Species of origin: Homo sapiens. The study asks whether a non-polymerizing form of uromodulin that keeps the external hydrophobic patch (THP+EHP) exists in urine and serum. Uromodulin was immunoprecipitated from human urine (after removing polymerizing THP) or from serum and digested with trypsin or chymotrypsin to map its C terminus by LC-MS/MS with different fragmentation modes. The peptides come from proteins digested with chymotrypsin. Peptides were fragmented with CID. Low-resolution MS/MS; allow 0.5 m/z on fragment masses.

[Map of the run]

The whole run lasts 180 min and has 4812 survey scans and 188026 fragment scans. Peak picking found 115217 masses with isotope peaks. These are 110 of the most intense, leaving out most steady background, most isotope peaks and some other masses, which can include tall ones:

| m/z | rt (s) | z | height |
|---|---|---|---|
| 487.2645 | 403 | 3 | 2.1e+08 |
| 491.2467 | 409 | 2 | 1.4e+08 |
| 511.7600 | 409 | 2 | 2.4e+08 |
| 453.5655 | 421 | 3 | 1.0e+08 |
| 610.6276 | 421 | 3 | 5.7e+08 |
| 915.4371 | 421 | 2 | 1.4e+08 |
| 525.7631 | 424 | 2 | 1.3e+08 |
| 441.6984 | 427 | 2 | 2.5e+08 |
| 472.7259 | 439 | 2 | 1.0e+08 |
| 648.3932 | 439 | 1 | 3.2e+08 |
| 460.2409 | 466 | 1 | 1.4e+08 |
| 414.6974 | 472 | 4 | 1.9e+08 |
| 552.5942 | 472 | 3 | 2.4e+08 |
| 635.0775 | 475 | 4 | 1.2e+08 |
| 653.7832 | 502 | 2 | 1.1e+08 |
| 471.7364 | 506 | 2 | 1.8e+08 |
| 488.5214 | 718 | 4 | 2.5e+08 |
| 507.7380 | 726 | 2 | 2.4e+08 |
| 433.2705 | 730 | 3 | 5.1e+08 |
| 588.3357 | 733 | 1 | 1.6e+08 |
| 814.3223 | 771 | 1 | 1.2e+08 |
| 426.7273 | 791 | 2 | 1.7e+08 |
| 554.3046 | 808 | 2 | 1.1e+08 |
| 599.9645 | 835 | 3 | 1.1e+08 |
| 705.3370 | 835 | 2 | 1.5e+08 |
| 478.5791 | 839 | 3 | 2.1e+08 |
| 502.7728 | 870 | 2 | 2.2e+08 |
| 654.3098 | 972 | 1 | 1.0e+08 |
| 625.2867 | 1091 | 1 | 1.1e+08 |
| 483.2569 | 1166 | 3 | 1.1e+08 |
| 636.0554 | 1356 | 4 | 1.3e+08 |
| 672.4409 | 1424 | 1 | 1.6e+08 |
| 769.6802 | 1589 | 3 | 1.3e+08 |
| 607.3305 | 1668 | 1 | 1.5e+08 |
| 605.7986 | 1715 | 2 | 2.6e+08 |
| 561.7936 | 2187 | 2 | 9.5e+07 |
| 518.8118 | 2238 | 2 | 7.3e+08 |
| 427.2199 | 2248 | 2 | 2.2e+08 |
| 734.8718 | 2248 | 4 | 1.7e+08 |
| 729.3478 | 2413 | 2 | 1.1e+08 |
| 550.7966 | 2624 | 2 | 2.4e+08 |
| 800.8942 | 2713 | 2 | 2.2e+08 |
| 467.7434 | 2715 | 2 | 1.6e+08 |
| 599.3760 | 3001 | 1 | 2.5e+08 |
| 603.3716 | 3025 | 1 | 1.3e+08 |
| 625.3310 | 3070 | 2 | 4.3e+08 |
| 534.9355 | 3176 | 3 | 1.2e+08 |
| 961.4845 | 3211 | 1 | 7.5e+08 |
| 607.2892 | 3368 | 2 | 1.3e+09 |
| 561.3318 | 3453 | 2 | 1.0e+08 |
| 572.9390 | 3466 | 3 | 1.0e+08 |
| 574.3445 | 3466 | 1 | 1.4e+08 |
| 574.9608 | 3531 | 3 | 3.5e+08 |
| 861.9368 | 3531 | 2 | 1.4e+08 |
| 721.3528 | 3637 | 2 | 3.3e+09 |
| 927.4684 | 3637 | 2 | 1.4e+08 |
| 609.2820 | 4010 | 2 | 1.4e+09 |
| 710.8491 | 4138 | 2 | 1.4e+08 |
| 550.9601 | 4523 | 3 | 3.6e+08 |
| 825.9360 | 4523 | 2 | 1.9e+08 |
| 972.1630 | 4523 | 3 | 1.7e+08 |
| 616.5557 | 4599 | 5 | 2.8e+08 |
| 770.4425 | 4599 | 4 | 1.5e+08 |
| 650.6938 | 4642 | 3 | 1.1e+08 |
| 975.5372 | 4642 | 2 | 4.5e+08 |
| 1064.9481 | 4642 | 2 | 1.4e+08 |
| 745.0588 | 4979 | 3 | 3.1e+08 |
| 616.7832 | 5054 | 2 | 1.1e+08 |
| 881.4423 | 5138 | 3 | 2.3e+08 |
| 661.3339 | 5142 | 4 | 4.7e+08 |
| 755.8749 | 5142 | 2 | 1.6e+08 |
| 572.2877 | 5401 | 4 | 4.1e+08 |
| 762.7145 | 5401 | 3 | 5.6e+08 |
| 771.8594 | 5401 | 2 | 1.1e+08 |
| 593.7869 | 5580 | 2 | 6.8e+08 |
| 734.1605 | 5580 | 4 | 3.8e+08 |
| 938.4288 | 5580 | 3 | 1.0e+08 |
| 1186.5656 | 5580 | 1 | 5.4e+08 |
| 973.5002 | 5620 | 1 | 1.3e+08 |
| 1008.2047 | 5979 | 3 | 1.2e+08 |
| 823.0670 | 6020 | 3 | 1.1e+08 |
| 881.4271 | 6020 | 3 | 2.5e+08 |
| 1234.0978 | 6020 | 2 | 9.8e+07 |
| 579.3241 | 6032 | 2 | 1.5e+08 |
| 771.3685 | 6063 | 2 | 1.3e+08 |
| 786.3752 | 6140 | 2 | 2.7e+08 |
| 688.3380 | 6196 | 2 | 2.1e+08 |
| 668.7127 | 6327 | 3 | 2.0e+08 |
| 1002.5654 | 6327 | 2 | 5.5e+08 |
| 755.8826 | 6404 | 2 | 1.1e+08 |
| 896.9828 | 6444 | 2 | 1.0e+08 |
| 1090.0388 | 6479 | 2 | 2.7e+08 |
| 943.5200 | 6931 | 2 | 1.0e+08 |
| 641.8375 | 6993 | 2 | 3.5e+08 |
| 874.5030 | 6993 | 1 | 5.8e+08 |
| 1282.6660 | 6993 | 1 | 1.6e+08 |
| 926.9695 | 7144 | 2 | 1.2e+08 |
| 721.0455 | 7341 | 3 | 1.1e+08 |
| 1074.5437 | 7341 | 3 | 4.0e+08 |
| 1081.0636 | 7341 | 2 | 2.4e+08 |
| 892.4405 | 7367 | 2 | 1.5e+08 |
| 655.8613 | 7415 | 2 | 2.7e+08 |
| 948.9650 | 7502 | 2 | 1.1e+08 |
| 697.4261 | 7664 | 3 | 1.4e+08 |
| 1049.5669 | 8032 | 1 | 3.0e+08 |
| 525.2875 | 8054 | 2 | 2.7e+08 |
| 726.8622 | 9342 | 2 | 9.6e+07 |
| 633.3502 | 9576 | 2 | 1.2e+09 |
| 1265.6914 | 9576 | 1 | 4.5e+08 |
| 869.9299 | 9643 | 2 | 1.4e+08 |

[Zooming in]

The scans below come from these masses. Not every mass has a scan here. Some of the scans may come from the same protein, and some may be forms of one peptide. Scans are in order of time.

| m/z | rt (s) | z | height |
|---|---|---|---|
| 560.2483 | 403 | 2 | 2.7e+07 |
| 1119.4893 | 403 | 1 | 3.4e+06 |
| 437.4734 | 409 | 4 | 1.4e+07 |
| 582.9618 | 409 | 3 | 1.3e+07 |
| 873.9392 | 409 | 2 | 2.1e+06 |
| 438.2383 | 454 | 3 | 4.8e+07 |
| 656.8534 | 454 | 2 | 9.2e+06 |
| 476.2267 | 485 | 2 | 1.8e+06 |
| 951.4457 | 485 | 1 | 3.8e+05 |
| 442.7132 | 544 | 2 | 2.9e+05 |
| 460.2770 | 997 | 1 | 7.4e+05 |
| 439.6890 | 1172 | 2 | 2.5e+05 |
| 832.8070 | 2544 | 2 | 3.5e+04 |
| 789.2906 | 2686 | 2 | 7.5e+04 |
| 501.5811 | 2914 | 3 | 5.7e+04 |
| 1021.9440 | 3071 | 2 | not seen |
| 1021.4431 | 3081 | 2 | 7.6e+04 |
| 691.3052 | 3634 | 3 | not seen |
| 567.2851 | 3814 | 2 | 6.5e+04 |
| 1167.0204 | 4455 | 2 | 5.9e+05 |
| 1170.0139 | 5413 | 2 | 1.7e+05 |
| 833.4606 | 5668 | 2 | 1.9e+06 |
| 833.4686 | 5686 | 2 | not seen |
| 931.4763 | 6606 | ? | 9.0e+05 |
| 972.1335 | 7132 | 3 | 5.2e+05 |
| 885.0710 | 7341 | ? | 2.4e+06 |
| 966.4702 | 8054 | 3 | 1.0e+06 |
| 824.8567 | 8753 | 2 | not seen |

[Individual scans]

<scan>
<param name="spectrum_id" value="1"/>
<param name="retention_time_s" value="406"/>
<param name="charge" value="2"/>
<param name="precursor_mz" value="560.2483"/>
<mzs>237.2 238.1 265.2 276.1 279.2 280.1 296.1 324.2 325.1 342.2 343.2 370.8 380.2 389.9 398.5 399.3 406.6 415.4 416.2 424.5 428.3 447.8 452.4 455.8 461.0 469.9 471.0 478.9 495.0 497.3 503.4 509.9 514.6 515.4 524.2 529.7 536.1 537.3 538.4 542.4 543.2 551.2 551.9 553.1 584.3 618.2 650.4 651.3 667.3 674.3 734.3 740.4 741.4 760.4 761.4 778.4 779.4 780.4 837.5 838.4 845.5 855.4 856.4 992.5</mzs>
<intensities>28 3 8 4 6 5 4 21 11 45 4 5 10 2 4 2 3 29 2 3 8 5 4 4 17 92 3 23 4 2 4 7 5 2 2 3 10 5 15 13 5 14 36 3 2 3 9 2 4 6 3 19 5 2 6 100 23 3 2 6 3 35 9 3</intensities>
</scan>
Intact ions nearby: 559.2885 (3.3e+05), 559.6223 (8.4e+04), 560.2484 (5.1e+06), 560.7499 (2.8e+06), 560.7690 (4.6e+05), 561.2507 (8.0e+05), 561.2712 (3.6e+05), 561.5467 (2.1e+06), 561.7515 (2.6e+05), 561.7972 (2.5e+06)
Fragment matches:
m/z 342.2: y(2) +C[+57.0215]Y
m/z 584.3: y(4) +NK
m/z 740.4: y(5) +R
m/z 855.4: y(6) +D
m/z 428.3: y(6)^2
m/z 265.2: b(2) +TY
m/z 380.2: b(3) +D
m/z 536.1: b(4) +R
m/z 650.4: b(5) +N
m/z 778.4: b(6) +K
m/z 469.9: b(7)^2 +C[+57.0215]
m/z 324.2: y(2)-18
m/z 837.5: y(6)-18
m/z 838.4: y(6)-17
m/z 760.4: b(6)-18
m/z 761.4: b(6)-17
m/z 237.2: a(2)
m/z 551.2: prec-18^2
m/z 651.3: b(5) 13C
m/z 741.4: y(5) 13C
m/z 779.4: b(6) 13C
m/z 856.4: y(6) 13C
Putative peptide: TYDRNKC[+57.0215]Y (near certain)
Protein: Immunoglobulin J chain (JCHAIN, P01591)

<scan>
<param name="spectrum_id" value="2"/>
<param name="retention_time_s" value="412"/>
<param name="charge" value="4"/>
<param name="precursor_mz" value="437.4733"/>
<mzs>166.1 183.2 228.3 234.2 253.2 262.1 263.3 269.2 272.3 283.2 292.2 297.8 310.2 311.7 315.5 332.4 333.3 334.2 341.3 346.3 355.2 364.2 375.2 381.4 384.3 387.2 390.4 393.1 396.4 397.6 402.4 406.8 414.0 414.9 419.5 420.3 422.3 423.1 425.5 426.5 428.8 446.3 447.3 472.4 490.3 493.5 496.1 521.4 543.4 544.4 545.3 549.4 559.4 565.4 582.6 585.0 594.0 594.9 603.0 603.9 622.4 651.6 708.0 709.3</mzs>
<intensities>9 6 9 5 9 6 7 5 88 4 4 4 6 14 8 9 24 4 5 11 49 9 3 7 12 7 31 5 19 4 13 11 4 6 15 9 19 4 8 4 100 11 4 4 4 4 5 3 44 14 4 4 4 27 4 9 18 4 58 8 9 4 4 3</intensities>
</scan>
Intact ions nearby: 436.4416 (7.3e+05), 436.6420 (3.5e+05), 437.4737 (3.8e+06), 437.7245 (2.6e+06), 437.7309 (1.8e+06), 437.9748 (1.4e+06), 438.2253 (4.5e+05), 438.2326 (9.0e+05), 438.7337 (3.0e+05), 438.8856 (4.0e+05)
Fragment matches:
m/z 333.3: y(3) +VKS
m/z 446.3: y(4) +I
m/z 543.4: y(5) +P
m/z 272.3: y(5)^2
m/z 262.1: b(2) +TC[+57.0215]
m/z 603.0: b(11)^2
m/z 402.4: b(11)^3
m/z 594.0: b(11)-18^2
m/z 447.3: y(4) 13C
m/z 544.4: y(5) 13C
Putative peptide: TC[+57.0215]EATHKTSTSPIVKS (near certain)

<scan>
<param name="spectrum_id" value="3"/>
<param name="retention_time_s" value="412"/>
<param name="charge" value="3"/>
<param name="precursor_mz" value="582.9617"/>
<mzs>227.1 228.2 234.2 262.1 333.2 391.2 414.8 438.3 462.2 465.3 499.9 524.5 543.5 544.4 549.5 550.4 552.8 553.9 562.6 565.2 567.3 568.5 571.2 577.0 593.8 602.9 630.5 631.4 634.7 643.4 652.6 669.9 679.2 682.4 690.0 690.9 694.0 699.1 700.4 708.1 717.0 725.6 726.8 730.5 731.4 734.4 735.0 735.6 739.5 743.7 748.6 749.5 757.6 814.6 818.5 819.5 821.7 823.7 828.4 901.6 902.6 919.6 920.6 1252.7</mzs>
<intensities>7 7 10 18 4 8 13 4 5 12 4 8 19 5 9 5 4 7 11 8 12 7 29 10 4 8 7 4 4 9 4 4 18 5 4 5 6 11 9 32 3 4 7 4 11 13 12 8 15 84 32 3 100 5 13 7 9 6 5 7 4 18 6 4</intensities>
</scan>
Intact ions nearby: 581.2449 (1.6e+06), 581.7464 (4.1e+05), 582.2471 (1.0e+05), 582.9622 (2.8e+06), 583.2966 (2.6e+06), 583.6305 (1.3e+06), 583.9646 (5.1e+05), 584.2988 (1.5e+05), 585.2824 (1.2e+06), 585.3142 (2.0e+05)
The same neutral mass as scan 2, in a different charge state and at about the same time. Shared peaks include that scan's b(2), b(11)^2, y(3) and y(5).
Fragment matches:
m/z 234.2: y(2) +KS
m/z 333.2: y(3) +V
m/z 543.5: y(5) +PI
m/z 630.5: y(6) +S
m/z 731.4: y(7) +T
m/z 818.5: y(8) +S
m/z 919.6: y(9) +T
m/z 524.5: y(10)^2 +K
m/z 643.4: y(12)^2 +TH
m/z 679.2: y(13)^2 +A
m/z 743.7: y(14)^2 +E
m/z 549.5: y(15)^3 +C[+57.0215]
m/z 262.1: b(2) +TC[+57.0215]
m/z 391.2: b(3) +E
m/z 462.2: b(4) +A
m/z 700.4: b(6) +TH
m/z 828.4: b(7) +K
m/z 414.8: b(7)^2
m/z 465.3: b(8)^2 +T
m/z 602.9: b(11)^2 +STS
m/z 708.1: b(13)^2 +PI
m/z 757.6: b(14)^2 +V
m/z 821.7: b(15)^2 +K
m/z 669.9: y(13)-18^2
m/z 682.4: b(6)-18
m/z 593.8: b(11)-18^2
m/z 699.1: b(13)-18^2
m/z 748.6: b(14)-18^2
m/z 577.0: prec-18^3
m/z 544.4: y(5) 13C
m/z 819.5: y(8) 13C
m/z 920.6: y(9) 13C
Putative peptide: TC[+57.0215]EATHKTSTSPIVKS (near certain)

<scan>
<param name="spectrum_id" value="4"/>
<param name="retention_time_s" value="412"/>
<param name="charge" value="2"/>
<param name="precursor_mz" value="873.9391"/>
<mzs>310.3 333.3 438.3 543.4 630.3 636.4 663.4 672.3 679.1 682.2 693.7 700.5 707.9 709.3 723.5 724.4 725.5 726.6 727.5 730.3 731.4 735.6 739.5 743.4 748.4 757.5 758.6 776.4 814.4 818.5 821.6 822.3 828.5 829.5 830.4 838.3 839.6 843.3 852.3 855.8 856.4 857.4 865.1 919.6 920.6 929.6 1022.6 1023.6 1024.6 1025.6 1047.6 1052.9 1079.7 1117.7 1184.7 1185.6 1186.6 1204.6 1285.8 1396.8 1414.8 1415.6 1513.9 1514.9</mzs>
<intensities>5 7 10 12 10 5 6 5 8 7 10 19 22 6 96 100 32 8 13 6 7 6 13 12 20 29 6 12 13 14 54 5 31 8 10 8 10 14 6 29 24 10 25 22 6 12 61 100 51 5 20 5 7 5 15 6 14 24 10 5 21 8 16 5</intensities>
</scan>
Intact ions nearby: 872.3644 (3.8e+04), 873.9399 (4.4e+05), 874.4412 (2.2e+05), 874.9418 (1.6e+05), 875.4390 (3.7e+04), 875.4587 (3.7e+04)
The same neutral mass as scan 3, at another charge and at about the same time. Shared peaks include that scan's b(15)^2, y(3), y(5), y(7), y(8), y(9), y(13)^2 and y(14)^2.
Fragment matches:
m/z 333.3: y(3) +VKS
m/z 543.4: y(5) +PI
m/z 731.4: y(7) +TS
m/z 818.5: y(8) +S
m/z 919.6: y(9) +T
m/z 1047.6: y(10) +K
m/z 1184.7: y(11) +H
m/z 1285.8: y(12) +T
m/z 679.1: y(13)^2 +A
m/z 743.4: y(14)^2 +E
m/z 700.5: b(6)
m/z 828.5: b(7) +K
m/z 929.6: b(8) +T
m/z 1117.7: b(10) +ST
m/z 1204.6: b(11) +S
m/z 1414.8: b(13) +PI
m/z 707.9: b(13)^2
m/z 1513.9: b(14) +V
m/z 757.5: b(14)^2
m/z 821.6: b(15)^2 +K
m/z 682.2: b(6)-18
m/z 1186.6: b(11)-18
m/z 1396.8: b(13)-18
m/z 672.3: a(6)
m/z 865.1: prec-18^2
m/z 829.5: b(7) 13C
m/z 920.6: y(9) 13C
m/z 1185.6: y(11) 13C
m/z 1415.6: b(13) 13C
m/z 1514.9: b(14) 13C
Putative peptide: TC[+57.0215]EATHKTSTSPIVKS (near certain)

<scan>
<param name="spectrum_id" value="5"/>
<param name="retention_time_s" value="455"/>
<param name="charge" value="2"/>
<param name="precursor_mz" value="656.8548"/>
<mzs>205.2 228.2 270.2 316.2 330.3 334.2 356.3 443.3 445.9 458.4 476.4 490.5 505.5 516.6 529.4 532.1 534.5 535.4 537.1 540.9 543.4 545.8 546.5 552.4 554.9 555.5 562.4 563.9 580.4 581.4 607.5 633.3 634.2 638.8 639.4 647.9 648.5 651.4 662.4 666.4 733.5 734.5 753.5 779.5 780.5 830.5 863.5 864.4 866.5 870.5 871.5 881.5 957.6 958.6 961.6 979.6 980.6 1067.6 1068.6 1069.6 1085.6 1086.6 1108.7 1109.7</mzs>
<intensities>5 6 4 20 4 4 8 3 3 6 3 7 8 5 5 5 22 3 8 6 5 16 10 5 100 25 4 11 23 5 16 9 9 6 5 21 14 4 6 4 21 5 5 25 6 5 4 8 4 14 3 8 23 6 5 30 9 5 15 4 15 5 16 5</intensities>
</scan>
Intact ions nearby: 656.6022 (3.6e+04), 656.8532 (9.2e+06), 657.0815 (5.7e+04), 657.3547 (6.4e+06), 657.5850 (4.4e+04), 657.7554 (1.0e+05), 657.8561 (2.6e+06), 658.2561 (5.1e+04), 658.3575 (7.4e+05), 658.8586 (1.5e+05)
Fragment matches:
m/z 205.2: y(1) +W
m/z 334.2: y(2) +E
m/z 662.4: y(5) +KSL
m/z 733.5: y(6) +A
m/z 870.5: y(7) +H
m/z 957.6: y(8) +S
m/z 1085.6: y(9) +Q
m/z 543.4: y(9)^2
m/z 607.5: y(10)^2 +K
m/z 228.2: b(2) +VK
m/z 356.3: b(3) +Q
m/z 443.3: b(4) +S
m/z 580.4: b(5) +H
m/z 651.4: b(6) +A
m/z 779.5: b(7) +K
m/z 866.5: b(8) +S
m/z 979.6: b(9) +L
m/z 1108.7: b(10) +E
m/z 554.9: b(10)^2
m/z 316.2: y(2)-18
m/z 1067.6: y(9)-18
m/z 1068.6: y(9)-17
m/z 562.4: b(5)-18
m/z 961.6: b(9)-18
m/z 552.4: a(5)
m/z 647.9: prec-18^2
m/z 581.4: b(5) 13C
m/z 734.5: y(6) 13C
m/z 780.5: b(7) 13C
m/z 871.5: y(7) 13C
m/z 958.6: y(8) 13C
m/z 980.6: b(9) 13C
m/z 1069.6: y(9)-17 13C
m/z 1086.6: y(9) 13C
m/z 1109.7: b(10) 13C
Putative peptide: VKQSHAKSLEW (near certain)

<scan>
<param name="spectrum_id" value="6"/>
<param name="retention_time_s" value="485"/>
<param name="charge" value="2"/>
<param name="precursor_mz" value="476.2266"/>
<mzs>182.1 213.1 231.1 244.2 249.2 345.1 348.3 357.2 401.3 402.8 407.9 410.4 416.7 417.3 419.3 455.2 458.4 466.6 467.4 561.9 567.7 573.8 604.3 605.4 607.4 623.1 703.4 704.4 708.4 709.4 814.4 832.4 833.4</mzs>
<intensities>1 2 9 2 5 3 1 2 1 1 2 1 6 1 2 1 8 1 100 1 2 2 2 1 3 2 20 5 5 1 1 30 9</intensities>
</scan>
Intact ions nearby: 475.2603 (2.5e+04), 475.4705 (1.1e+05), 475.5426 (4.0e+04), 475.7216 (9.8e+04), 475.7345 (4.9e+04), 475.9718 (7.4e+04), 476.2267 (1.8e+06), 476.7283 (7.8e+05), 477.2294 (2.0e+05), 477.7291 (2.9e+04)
Fragment matches:
m/z 249.2: y(2) +ET
m/z 607.4: y(5) +KMV
m/z 708.4: y(6) +T
m/z 419.3: y(7)^2 +E
m/z 345.1: b(4)
m/z 604.3: b(6) +KM
m/z 703.4: b(7) +V
m/z 832.4: b(8) +E
m/z 231.1: y(2)-18
m/z 467.4: prec-18^2
m/z 605.4: b(6) 13C
m/z 704.4: b(7) 13C
m/z 709.4: y(6) 13C
m/z 833.4: b(8) 13C
Putative peptide: GGETKMVET (near certain)
Protein: Immunoglobulin J chain (JCHAIN, P01591)

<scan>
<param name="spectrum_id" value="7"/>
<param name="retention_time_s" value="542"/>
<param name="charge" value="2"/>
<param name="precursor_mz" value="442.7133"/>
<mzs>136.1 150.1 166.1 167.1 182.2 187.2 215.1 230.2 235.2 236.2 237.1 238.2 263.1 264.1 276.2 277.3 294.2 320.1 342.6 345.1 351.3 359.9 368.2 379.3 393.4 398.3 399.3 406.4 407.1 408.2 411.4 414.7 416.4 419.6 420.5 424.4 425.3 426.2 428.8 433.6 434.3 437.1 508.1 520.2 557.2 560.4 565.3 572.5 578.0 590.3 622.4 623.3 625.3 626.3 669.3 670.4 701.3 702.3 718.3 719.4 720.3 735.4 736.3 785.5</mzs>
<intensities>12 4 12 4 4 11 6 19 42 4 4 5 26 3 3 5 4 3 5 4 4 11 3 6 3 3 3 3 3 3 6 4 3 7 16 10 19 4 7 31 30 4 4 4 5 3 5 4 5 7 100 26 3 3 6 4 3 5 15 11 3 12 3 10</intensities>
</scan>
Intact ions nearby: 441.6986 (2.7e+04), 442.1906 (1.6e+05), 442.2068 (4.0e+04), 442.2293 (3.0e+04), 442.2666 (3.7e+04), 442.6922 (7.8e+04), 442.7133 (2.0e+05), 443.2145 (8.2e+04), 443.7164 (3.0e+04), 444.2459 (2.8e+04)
Fragment matches:
m/z 150.1: y(1) +M
m/z 379.3: y(3) +TK
m/z 565.3: y(5) +GE
m/z 622.4: y(6) +G
m/z 785.5: y(7) +Y
m/z 263.1: b(2) +VY
m/z 320.1: b(3) +G
m/z 735.4: b(7)
m/z 718.3: b(7)-17
m/z 235.2: a(2)
m/z 433.6: prec-18^2
m/z 136.1: imm Y
m/z 623.3: y(6) 13C
m/z 736.3: b(7) 13C
Putative peptide: VYGGETKM (near certain)
Protein: Immunoglobulin J chain (JCHAIN, P01591)

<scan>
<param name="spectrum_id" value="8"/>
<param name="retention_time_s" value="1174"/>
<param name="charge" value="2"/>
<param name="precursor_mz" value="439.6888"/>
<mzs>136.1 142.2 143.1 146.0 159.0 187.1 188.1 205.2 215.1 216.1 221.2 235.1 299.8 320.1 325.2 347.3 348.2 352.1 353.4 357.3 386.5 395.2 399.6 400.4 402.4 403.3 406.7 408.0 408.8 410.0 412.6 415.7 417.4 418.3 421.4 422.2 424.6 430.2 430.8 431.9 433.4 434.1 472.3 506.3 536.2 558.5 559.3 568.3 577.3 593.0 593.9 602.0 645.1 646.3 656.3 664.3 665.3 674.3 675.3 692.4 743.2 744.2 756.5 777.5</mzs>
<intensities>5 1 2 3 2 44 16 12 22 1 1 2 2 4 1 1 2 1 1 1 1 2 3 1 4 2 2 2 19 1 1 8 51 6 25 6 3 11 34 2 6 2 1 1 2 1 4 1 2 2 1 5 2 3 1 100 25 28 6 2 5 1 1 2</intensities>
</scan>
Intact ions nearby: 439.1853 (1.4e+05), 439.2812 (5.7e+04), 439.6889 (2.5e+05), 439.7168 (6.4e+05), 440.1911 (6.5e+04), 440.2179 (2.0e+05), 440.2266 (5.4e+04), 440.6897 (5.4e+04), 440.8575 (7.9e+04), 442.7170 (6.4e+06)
Fragment matches: nothing assigned
Putative peptide: not identified

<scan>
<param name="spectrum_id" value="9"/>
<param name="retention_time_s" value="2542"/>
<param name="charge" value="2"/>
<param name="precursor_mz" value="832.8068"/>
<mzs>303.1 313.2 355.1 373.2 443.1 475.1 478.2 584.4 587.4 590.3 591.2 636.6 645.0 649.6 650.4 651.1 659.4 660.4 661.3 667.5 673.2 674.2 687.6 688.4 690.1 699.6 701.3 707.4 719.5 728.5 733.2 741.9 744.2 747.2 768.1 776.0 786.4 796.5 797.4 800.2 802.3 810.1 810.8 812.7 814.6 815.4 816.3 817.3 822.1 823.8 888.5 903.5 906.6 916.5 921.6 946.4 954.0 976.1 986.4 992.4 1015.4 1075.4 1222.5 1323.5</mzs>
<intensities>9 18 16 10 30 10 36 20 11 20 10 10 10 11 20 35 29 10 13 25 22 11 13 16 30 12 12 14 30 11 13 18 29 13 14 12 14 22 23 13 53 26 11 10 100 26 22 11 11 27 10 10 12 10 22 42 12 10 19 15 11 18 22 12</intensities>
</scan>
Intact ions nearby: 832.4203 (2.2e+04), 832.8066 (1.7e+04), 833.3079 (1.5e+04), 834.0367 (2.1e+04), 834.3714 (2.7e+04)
Fragment matches:
m/z 443.1: y(3) +TC[+57.0215]Y
m/z 673.2: y(5) +TE
m/z 744.2: y(6) +A
m/z 946.4: y(8) +DS
m/z 1075.4: y(9) +E
m/z 475.1: b(4)
m/z 590.3: b(5) +D
m/z 719.5: b(6) +E
m/z 992.4: b(9) +DSA
m/z 1222.5: b(11) +TE
m/z 1323.5: b(12) +T
m/z 701.3: b(6)-18
m/z 823.8: prec-18^2
m/z 591.2: b(5) 13C
m/z 674.2: y(5) 13C
Putative peptide: SNIC[+57.0215]DEDSATETC[+57.0215]Y (near certain)
Protein: Immunoglobulin J chain (JCHAIN, P01591)

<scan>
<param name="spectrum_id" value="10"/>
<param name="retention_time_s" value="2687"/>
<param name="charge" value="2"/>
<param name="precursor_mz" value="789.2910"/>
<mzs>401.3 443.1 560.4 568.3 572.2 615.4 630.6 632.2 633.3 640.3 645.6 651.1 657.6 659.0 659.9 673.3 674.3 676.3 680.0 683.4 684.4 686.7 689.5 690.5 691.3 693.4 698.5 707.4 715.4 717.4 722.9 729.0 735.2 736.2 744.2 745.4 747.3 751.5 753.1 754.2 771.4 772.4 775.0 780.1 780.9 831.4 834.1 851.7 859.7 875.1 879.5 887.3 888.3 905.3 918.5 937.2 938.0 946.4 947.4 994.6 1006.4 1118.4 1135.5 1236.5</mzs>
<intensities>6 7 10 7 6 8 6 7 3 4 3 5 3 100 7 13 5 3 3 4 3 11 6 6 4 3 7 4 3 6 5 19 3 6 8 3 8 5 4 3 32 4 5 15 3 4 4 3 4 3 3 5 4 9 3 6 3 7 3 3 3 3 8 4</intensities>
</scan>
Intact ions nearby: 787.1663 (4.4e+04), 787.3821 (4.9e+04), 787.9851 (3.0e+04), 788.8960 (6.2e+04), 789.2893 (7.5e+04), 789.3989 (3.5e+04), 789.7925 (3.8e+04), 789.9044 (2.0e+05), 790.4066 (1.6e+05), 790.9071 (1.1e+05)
Against scan 9, the neutral mass is about 87.03 Da lighter. Shared peaks include that scan's y(3), y(5), y(6) and y(8). Shifted by that mass: scan 9's b(6) to 632.2 (b(5) here), b(9) to 905.3 (b(8) here), b(11) to 1135.5 (b(10) here), b(12) to 1236.5 (b(11) here).
Fragment matches:
m/z 443.1: y(3) +TC[+57.0215]Y
m/z 572.2: y(4) +E
m/z 673.3: y(5) +T
m/z 744.2: y(6) +A
m/z 831.4: y(7) +S
m/z 946.4: y(8) +D
m/z 632.2: b(5)
m/z 747.3: b(6) +D
m/z 905.3: b(8) +SA
m/z 1006.4: b(9) +T
m/z 1135.5: b(10) +E
m/z 1236.5: b(11) +T
m/z 887.3: b(8)-18
m/z 1118.4: b(10)-17
m/z 780.1: prec-18^2
m/z 633.3: b(5) 13C
m/z 674.3: y(5) 13C
m/z 947.4: y(8) 13C
Putative peptide: NIC[+57.0215]DEDSATETC[+57.0215]Y (near certain)
Protein: Immunoglobulin J chain (JCHAIN, P01591)

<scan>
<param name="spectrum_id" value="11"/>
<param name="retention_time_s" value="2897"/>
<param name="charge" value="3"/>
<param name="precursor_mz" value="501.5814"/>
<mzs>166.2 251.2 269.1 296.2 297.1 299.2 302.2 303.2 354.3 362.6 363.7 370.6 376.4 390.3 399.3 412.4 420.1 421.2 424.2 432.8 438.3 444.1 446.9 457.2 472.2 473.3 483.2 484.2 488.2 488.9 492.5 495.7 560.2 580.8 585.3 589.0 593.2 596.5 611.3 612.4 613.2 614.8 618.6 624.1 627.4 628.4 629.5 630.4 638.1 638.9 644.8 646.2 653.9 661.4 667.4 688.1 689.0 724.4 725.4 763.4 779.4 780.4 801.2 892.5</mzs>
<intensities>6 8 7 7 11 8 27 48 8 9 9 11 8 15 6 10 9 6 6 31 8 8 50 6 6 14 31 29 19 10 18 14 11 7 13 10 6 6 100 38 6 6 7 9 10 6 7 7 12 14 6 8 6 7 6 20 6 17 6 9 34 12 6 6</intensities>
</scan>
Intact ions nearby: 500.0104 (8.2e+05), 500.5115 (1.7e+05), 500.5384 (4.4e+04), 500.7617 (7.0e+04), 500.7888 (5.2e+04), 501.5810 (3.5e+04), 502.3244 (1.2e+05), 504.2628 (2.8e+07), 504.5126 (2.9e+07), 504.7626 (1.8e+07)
Fragment matches: nothing assigned
Putative peptide: none found

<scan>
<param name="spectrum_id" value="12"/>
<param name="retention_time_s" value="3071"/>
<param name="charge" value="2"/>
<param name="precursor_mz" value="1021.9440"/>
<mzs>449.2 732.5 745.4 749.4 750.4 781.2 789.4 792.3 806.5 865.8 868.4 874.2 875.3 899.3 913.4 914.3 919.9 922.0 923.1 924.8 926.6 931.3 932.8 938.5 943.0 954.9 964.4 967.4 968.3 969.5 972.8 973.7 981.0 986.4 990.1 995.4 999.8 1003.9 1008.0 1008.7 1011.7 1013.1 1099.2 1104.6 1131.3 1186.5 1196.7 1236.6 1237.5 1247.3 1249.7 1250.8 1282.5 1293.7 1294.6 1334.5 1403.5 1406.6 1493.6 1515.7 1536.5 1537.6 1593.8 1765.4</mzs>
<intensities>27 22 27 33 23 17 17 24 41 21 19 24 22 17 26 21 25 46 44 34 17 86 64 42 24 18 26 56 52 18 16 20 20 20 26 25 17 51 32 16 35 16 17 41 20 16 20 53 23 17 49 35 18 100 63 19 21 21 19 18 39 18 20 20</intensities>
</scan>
Fragment matches:
m/z 449.2: y(4)
m/z 938.5: y(9)
m/z 1236.6: y(12) +PNS
m/z 1293.7: y(13) +G
m/z 1406.6: y(14) +L
m/z 1493.6: y(15) +S
m/z 749.4: b(6)
m/z 806.5: b(7) +G
m/z 1104.6: b(10) +PNS
m/z 1536.5: b(14)
m/z 1593.8: b(15) +G
m/z 931.3: b(18)^2 +PGL
m/z 732.5: b(6)-17
m/z 789.4: b(7)-17
m/z 1334.5: b(12)-17
m/z 1237.5: y(12) 13C
m/z 1294.6: y(13) 13C
m/z 1537.6: b(14) 13C
Putative peptide: C[+57.0215]MEKSLGPNSC[+57.0215]SANGPGLY isolated at M+1 (near certain)
Protein: Hemopexin (HPX, P02790)

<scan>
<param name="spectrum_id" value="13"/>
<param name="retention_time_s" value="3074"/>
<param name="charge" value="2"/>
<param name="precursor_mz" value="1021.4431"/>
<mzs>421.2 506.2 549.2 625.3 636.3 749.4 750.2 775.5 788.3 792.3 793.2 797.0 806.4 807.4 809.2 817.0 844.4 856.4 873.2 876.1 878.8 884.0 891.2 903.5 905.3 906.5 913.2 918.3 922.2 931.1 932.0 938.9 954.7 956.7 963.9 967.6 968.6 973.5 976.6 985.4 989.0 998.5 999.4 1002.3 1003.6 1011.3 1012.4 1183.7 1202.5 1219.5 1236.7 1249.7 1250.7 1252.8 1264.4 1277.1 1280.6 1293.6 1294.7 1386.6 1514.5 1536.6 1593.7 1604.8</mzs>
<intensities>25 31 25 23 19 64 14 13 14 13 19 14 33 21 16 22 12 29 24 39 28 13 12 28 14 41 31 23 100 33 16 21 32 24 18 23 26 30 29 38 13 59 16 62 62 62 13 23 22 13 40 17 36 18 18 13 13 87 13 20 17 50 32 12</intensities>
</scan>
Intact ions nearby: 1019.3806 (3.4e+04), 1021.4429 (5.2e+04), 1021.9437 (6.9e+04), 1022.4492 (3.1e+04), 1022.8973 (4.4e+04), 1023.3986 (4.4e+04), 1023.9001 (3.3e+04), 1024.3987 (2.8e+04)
Fragment matches:
m/z 506.2: y(5)
m/z 1236.7: y(12)
m/z 1293.6: y(13) +G
m/z 876.1: y(17)^2
m/z 421.2: b(3) +C[+57.0215]ME
m/z 549.2: b(4) +K
m/z 636.3: b(5) +S
m/z 749.4: b(6) +L
m/z 806.4: b(7) +G
m/z 903.5: b(8) +P
m/z 1536.6: b(14)
m/z 1593.7: b(15) +G
m/z 931.1: b(18)^2 +PGL
m/z 1219.5: y(12)-17
m/z 1604.8: y(16)-17
m/z 788.3: b(7)-18
m/z 750.2: b(6) 13C
m/z 807.4: b(7) 13C
m/z 1294.7: y(13) 13C
Putative peptide: C[+57.0215]MEKSLGPNSC[+57.0215]SANGPGLY (near certain)
Protein: Hemopexin (HPX, P02790)

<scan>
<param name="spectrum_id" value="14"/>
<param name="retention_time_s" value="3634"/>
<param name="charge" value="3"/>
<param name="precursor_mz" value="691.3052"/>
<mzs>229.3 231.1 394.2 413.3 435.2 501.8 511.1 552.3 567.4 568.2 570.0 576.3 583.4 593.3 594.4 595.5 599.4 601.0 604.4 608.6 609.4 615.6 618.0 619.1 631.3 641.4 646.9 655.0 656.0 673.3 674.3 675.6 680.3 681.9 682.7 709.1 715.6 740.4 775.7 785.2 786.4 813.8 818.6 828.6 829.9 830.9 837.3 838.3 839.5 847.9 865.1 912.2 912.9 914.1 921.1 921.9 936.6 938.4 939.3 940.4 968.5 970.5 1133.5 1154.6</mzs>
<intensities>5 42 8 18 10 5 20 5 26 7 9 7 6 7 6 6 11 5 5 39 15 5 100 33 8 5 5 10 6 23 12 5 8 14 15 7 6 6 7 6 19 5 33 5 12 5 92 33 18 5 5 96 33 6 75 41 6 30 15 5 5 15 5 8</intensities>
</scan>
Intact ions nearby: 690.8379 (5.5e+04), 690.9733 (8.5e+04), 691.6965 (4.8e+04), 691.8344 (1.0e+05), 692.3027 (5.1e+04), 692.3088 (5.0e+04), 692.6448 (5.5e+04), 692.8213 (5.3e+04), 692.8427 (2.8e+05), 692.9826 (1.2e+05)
Fragment matches:
m/z 231.1: y(2) +PD
m/z 394.2: y(3) +Y
m/z 740.4: y(6) +DAC[+57.0215]
m/z 837.3: y(7) +P
m/z 938.4: y(8) +T
m/z 511.1: b(10)^2
m/z 1133.5: b(11) +L
m/z 567.4: b(11)^2
m/z 618.0: b(12)^2 +T
m/z 921.1: b(17)^2
m/z 912.2: b(17)-18^2
m/z 838.3: y(7) 13C
m/z 939.3: y(8) 13C
Putative peptide: GGETKM[+15.9949]VETALTPDAC[+57.0215]YPD isolated at M+1 (very likely)
Protein: Immunoglobulin J chain (JCHAIN, P01591)

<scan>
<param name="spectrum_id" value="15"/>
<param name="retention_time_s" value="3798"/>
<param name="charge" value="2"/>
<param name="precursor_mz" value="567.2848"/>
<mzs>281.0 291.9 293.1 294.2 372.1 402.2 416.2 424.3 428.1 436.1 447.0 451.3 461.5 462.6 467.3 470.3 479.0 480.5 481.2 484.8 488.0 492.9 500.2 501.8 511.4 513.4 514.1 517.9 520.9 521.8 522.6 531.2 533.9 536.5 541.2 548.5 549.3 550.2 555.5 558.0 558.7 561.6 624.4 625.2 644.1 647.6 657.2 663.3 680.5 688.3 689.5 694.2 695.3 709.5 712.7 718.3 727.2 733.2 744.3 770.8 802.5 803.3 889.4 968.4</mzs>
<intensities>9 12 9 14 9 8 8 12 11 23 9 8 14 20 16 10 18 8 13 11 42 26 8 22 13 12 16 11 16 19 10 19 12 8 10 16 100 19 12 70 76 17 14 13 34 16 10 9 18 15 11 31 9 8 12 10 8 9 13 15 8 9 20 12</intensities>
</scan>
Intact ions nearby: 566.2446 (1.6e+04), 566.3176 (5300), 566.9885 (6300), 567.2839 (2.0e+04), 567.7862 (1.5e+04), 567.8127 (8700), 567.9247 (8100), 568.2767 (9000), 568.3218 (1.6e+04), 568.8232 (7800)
Fragment matches: nothing assigned
Putative peptide: no reliable match

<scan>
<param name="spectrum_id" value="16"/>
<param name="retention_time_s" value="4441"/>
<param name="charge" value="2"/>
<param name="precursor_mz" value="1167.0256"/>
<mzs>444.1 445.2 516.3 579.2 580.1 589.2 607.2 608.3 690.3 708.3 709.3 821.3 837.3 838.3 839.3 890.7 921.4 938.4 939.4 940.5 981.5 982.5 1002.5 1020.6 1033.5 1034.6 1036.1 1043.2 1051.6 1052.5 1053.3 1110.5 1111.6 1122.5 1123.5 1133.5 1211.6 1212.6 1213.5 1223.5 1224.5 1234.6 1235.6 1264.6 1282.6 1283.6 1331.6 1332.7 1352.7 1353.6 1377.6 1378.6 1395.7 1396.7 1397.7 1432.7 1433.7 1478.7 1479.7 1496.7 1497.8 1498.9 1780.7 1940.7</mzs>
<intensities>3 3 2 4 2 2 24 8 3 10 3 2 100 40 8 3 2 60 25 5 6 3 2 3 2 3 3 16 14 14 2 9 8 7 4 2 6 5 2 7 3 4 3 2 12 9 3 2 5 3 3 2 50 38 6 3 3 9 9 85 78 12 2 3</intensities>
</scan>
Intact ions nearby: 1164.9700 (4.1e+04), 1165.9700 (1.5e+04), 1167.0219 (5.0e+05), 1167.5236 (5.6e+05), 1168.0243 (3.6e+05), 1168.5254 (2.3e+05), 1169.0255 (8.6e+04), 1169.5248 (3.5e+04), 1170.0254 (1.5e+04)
Fragment matches:
m/z 837.3: y(7)
m/z 938.4: y(8) +T
m/z 1051.6: y(9) +L
m/z 1122.5: y(10) +A
m/z 1223.5: y(11) +T
m/z 1352.7: y(12) +E
m/z 1036.1: y(19)^2
m/z 981.5: b(9)
m/z 1110.5: b(10) +E
m/z 1211.6: b(11) +T
m/z 1282.6: b(12) +A
m/z 1395.7: b(13) +L
m/z 1496.7: b(14) +T
m/z 1052.5: b(19)^2
m/z 921.4: y(8)-17
m/z 1033.5: y(9)-18
m/z 1433.7: y(13)-18
m/z 589.2: b(6)-18
m/z 1264.6: b(12)-18
m/z 1377.6: b(13)-18
m/z 1478.7: b(14)-18
m/z 1479.7: b(14)-17
m/z 579.2: a(6)
m/z 607.2: b(6) or y(5)-18
m/z 838.3: y(7) 13C
m/z 939.4: y(8) 13C
m/z 982.5: b(9) 13C
m/z 1111.6: b(10) 13C
m/z 1123.5: y(10) 13C
m/z 1212.6: b(11) 13C
m/z 1224.5: y(11) 13C
m/z 1283.6: b(12) 13C
m/z 1353.6: y(12) 13C
m/z 1396.7: b(13) 13C
m/z 1497.8: b(14) 13C
Putative peptide: VYGGETKM[+15.9949]VETALTPDAC[+57.0215]YPD (very likely)
Protein: Immunoglobulin J chain (JCHAIN, P01591)

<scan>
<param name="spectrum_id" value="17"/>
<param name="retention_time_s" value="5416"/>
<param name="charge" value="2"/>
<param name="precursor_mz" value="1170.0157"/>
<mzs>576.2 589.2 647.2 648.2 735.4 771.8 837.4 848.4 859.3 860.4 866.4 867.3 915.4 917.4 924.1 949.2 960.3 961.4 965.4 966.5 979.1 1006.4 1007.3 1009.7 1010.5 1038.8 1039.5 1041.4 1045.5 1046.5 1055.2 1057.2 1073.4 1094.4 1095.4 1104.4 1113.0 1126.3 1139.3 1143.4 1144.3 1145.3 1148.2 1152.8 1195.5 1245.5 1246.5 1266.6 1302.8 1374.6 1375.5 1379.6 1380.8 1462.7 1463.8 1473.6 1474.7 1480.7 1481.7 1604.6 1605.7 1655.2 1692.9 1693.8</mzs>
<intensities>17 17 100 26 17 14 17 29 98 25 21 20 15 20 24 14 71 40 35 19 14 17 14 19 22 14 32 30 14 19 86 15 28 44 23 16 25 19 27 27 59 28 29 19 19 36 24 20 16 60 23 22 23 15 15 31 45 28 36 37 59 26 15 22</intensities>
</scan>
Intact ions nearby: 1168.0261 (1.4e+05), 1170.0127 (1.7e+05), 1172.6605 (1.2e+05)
Fragment matches:
m/z 576.2: y(4)
m/z 647.2: y(5) +A
m/z 859.3: y(7) +PD
m/z 960.3: y(8) +T
m/z 1073.4: y(9) +L
m/z 1144.3: y(10) +A
m/z 1245.5: y(11) +T
m/z 1374.6: y(12) +E
m/z 1473.6: y(13) +V
m/z 1604.6: y(14) +M
m/z 917.4: y(16)^2 +TK
m/z 1010.5: y(18)^2 +GE
m/z 735.4: b(7)
m/z 866.4: b(8) +M
m/z 965.4: b(9) +V
m/z 1094.4: b(10) +E
m/z 1195.5: b(11) +T
m/z 1266.6: b(12) +A
m/z 1379.6: b(13) +L
m/z 1480.7: b(14) +T
m/z 1692.9: b(16) +PD
m/z 589.2: b(6)-18
m/z 848.4: b(8)-18
m/z 1462.7: b(14)-18
m/z 1463.8: b(14)-17
m/z 648.2: y(5) 13C
m/z 860.4: y(7) 13C
m/z 961.4: y(8) 13C
m/z 966.5: b(9) 13C
m/z 1095.4: b(10) 13C
m/z 1145.3: y(10) 13C
m/z 1246.5: y(11) 13C
m/z 1375.5: y(12) 13C
m/z 1380.8: b(13) 13C
Putative peptide: VYGGETKMVETALTPDAC[+57.0215]YPD + a sodium ion in place of a proton (+21.982 Da) (site open) (very likely)
Protein: Immunoglobulin J chain (JCHAIN, P01591)

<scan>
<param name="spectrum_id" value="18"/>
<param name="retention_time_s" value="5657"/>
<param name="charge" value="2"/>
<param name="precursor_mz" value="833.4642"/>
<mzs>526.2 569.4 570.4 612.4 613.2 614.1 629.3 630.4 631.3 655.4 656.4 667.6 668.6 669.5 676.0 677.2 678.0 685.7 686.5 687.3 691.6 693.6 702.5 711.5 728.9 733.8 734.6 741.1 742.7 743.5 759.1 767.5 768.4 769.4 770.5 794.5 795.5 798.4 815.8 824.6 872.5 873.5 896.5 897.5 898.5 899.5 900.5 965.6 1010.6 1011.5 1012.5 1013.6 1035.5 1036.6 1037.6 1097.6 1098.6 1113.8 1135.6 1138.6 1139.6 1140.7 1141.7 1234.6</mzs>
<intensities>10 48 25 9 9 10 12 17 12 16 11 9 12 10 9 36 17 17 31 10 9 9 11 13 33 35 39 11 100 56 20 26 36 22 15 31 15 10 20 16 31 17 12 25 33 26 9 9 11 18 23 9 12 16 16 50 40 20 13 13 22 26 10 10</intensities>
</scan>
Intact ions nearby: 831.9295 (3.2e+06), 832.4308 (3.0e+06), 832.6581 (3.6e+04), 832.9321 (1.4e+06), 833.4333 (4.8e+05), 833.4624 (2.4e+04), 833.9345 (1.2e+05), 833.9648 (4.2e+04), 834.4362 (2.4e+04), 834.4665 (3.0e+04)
Fragment matches:
m/z 872.5: y(8)
m/z 1097.6: y(10) +PQ
m/z 741.1: y(14)^2
m/z 569.4: b(6)
m/z 794.5: b(8) +PQ
m/z 629.3: y(6)-18
m/z 630.4: y(6)-17
m/z 824.6: prec-18^2
m/z 795.5: b(8) 13C
m/z 1098.6: y(10) 13C
Putative peptide: NAAKALPQPQN[+0.9840]VTSLL (toss-up) or NAAKALPQPQ[+0.9840]NVTSLL (long shot)
The doubt is over which residue is modified.
Protein: Hemopexin (HPX, P02790), if the peptide is right

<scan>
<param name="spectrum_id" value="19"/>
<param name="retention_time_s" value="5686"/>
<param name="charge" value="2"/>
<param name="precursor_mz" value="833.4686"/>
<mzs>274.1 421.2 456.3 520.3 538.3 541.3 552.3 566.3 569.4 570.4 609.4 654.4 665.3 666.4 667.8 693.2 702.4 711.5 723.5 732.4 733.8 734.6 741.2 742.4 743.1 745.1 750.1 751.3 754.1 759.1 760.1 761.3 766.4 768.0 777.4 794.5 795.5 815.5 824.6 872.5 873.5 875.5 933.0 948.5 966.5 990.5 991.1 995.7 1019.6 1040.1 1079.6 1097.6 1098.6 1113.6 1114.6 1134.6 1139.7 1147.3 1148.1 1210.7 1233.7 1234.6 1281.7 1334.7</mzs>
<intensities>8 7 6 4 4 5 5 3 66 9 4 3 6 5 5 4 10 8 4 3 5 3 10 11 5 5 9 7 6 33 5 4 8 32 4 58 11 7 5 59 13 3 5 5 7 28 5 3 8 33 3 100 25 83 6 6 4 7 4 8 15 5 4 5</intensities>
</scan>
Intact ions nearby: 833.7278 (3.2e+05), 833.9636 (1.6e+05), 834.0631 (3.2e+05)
Fragment matches:
m/z 872.5: y(8)
m/z 1097.6: y(10) +PQ
m/z 1210.7: y(11) +L
m/z 1281.7: y(12) +A
m/z 741.2: y(14)^2 +AK
m/z 456.3: b(5)
m/z 569.4: b(6) +L
m/z 666.4: b(7) +P
m/z 794.5: b(8) +Q
m/z 1019.6: b(10) +PQ
m/z 1134.6: b(11) +N[+0.9840]
m/z 1233.7: b(12) +V
m/z 1334.7: b(13) +T
m/z 768.0: b(15)^2 +SL
m/z 1079.6: y(10)-18
m/z 552.3: b(6)-17
m/z 777.4: b(8)-17
m/z 702.4: b(14)-18^2
m/z 541.3: a(6)
m/z 824.6: prec-18^2
m/z 570.4: b(6) 13C
m/z 795.5: b(8) 13C
m/z 873.5: y(8) 13C
m/z 1098.6: y(10) 13C
m/z 1234.6: b(12) 13C
Putative peptide: NAAKALPQPQN[+0.9840]VTSLL (very likely)
Protein: Hemopexin (HPX, P02790)

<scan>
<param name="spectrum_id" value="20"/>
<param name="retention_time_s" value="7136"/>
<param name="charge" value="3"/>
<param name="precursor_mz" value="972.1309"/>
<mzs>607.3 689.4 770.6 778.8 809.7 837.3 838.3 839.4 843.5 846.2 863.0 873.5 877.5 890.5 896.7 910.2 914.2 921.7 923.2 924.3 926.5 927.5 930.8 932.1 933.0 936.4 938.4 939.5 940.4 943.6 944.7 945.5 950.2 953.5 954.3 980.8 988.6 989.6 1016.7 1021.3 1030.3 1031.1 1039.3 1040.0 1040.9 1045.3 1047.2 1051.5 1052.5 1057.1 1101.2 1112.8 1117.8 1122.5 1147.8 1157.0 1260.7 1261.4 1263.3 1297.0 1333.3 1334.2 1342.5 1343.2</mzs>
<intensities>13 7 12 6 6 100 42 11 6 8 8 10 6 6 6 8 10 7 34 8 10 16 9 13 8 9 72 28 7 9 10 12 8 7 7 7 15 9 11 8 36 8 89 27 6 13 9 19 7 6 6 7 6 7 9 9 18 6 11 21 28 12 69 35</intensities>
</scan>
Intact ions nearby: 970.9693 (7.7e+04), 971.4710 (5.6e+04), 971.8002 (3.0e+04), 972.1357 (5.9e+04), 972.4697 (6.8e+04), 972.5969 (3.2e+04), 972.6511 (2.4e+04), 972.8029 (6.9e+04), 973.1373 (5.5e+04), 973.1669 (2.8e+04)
Fragment matches:
m/z 837.3: y(7)
m/z 938.4: y(8) +T
m/z 1051.5: y(9) +L
m/z 1122.5: y(10) +A
m/z 1117.8: y(20)^2
m/z 843.5: b(8)
m/z 846.2: b(16)^2
m/z 896.7: b(17)^2 +T
m/z 932.1: b(18)^2 +A
m/z 988.6: b(19)^2 +L
m/z 1039.3: b(20)^2 +T
m/z 1260.7: b(24)^2
m/z 1342.5: b(25)^2 +Y
m/z 607.3: y(5)-18
m/z 923.2: b(18)-18^2
m/z 1030.3: b(20)-18^2
m/z 1333.3: b(25)-18^2
m/z 838.3: y(7) 13C
m/z 939.5: y(8) 13C
m/z 1052.5: y(9) 13C
Putative peptide: TAVVPLVYGGETKM[+15.9949]VETALTPDAC[+57.0215]YPD isolated at M+1 (very likely)
Protein: Immunoglobulin J chain (JCHAIN, P01591)

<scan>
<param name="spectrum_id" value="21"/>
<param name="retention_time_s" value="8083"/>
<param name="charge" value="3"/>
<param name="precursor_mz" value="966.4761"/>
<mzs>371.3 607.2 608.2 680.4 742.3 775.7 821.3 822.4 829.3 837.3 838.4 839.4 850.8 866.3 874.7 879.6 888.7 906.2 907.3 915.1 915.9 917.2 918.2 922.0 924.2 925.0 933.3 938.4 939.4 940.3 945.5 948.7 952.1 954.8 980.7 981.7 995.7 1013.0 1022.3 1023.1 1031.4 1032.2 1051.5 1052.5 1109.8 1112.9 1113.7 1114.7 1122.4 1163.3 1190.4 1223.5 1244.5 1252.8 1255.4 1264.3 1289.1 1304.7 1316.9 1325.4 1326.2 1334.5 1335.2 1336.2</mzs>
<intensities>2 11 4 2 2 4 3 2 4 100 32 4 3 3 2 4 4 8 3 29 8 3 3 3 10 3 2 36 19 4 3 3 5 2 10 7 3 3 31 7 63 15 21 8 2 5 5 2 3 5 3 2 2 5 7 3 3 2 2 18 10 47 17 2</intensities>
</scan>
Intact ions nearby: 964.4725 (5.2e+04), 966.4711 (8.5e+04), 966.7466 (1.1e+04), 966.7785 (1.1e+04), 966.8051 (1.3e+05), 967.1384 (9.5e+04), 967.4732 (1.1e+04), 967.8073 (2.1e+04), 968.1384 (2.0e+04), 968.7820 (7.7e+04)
Against scan 16, the neutral mass is about 564.37 Da heavier. Shared peaks include scan 16's y(7), y(8), y(9), y(10) and y(11). Shifted by that mass, divided by the ion's charge: that scan's b(19)^2 to 1334.5 (b(25)^2 here).
Fragment matches:
m/z 837.3: y(7)
m/z 938.4: y(8) +T
m/z 1051.5: y(9) +L
m/z 1122.4: y(10) +A
m/z 1223.5: y(11) +T
m/z 906.2: y(16)^2
m/z 1109.8: y(20)^2
m/z 1264.3: y(23)^2 +PLV
m/z 371.3: b(4)
m/z 680.4: b(7) +PLV
m/z 924.2: b(18)^2
m/z 980.7: b(19)^2 +L
m/z 1031.4: b(20)^2 +T
m/z 1252.8: b(24)^2
m/z 1334.5: b(25)^2 +Y
m/z 607.2: y(5)-18
m/z 915.1: b(18)-18^2
m/z 1022.3: b(20)-18^2
m/z 1325.4: b(25)-18^2
m/z 608.2: y(5)-18 13C
m/z 838.4: y(7) 13C
m/z 939.4: y(8) 13C
m/z 1052.5: y(9) 13C
Putative peptide: TAVVPLVYGGETKMVETALTPDAC[+57.0215]YPD (very likely)
Protein: Immunoglobulin J chain (JCHAIN, P01591)

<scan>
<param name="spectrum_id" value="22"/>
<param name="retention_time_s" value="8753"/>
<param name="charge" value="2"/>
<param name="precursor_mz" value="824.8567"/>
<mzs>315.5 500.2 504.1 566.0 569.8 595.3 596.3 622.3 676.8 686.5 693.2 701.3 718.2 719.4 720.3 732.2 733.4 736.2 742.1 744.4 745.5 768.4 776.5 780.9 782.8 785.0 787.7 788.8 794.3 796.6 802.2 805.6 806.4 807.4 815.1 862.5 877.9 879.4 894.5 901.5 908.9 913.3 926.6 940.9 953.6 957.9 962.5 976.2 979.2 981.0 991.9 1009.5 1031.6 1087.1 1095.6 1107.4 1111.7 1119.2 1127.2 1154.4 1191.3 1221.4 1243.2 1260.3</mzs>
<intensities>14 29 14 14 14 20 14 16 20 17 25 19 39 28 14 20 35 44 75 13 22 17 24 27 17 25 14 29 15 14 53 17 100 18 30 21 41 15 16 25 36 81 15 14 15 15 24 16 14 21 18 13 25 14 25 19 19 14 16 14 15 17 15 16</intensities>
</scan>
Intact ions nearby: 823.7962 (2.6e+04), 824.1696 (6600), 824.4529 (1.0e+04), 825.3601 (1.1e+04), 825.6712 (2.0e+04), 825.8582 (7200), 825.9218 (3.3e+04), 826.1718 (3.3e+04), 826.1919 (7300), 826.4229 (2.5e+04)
Fragment matches: nothing assigned
Putative peptide: no peptide assigned

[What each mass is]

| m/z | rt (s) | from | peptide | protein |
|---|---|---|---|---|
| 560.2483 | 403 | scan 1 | TYDRNKC[+57.0215]Y | JCHAIN |
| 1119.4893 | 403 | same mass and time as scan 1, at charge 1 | TYDRNKC[+57.0215]Y | JCHAIN |
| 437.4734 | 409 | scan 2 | TC[+57.0215]EATHKTSTSPIVKS | - |
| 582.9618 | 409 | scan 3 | TC[+57.0215]EATHKTSTSPIVKS | - |
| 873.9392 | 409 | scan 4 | TC[+57.0215]EATHKTSTSPIVKS | - |
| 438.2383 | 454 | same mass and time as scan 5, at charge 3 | VKQSHAKSLEW | - |
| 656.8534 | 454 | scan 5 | VKQSHAKSLEW | - |
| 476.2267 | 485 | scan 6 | GGETKMVET | JCHAIN |
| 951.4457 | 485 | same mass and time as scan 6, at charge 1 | GGETKMVET | JCHAIN |
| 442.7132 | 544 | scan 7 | VYGGETKM | JCHAIN |
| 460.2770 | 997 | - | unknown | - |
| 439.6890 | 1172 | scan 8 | unknown | - |
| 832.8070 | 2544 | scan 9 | SNIC[+57.0215]DEDSATETC[+57.0215]Y | JCHAIN |
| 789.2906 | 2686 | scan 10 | NIC[+57.0215]DEDSATETC[+57.0215]Y | JCHAIN |
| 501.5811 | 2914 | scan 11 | unknown | - |
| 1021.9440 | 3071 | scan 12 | C[+57.0215]MEKSLGPNSC[+57.0215]SANGPGLY isolated at M+1 | HPX |
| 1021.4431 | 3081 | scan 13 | C[+57.0215]MEKSLGPNSC[+57.0215]SANGPGLY | HPX |
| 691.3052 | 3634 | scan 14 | GGETKM[+15.9949]VETALTPDAC[+57.0215]YPD isolated at M+1 | JCHAIN |
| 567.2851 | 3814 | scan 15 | unknown | - |
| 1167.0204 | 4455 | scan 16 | VYGGETKM[+15.9949]VETALTPDAC[+57.0215]YPD | JCHAIN |
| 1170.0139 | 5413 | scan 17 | VYGGETKMVETALTPDAC[+57.0215]YPD with a sodium ion in place of a proton (+21.982 Da) (unlocalised) | JCHAIN |
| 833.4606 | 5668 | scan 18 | NAAKALPQPQN[+0.9840]VTSLL (uncertain) | HPX, if the peptide is right |
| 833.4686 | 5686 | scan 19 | NAAKALPQPQN[+0.9840]VTSLL | HPX |
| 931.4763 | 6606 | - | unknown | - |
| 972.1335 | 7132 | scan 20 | TAVVPLVYGGETKM[+15.9949]VETALTPDAC[+57.0215]YPD isolated at M+1 | JCHAIN |
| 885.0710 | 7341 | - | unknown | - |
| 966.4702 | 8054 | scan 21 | TAVVPLVYGGETKMVETALTPDAC[+57.0215]YPD | JCHAIN |
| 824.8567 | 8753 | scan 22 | unknown | - |

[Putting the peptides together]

- Scans 1, 6, 7, 9, 10, 14, 16, 17, 20 and 21: 8 peptides of Immunoglobulin J chain (JCHAIN, P01591). These scans cover residues 111-159 of its 159 residues.
- Scans 12, 13 and 19: 2 peptides of Hemopexin (HPX, P02790). These scans cover residues 408-426 and 443-458 of its 462 residues. Scan 18 may belong here too.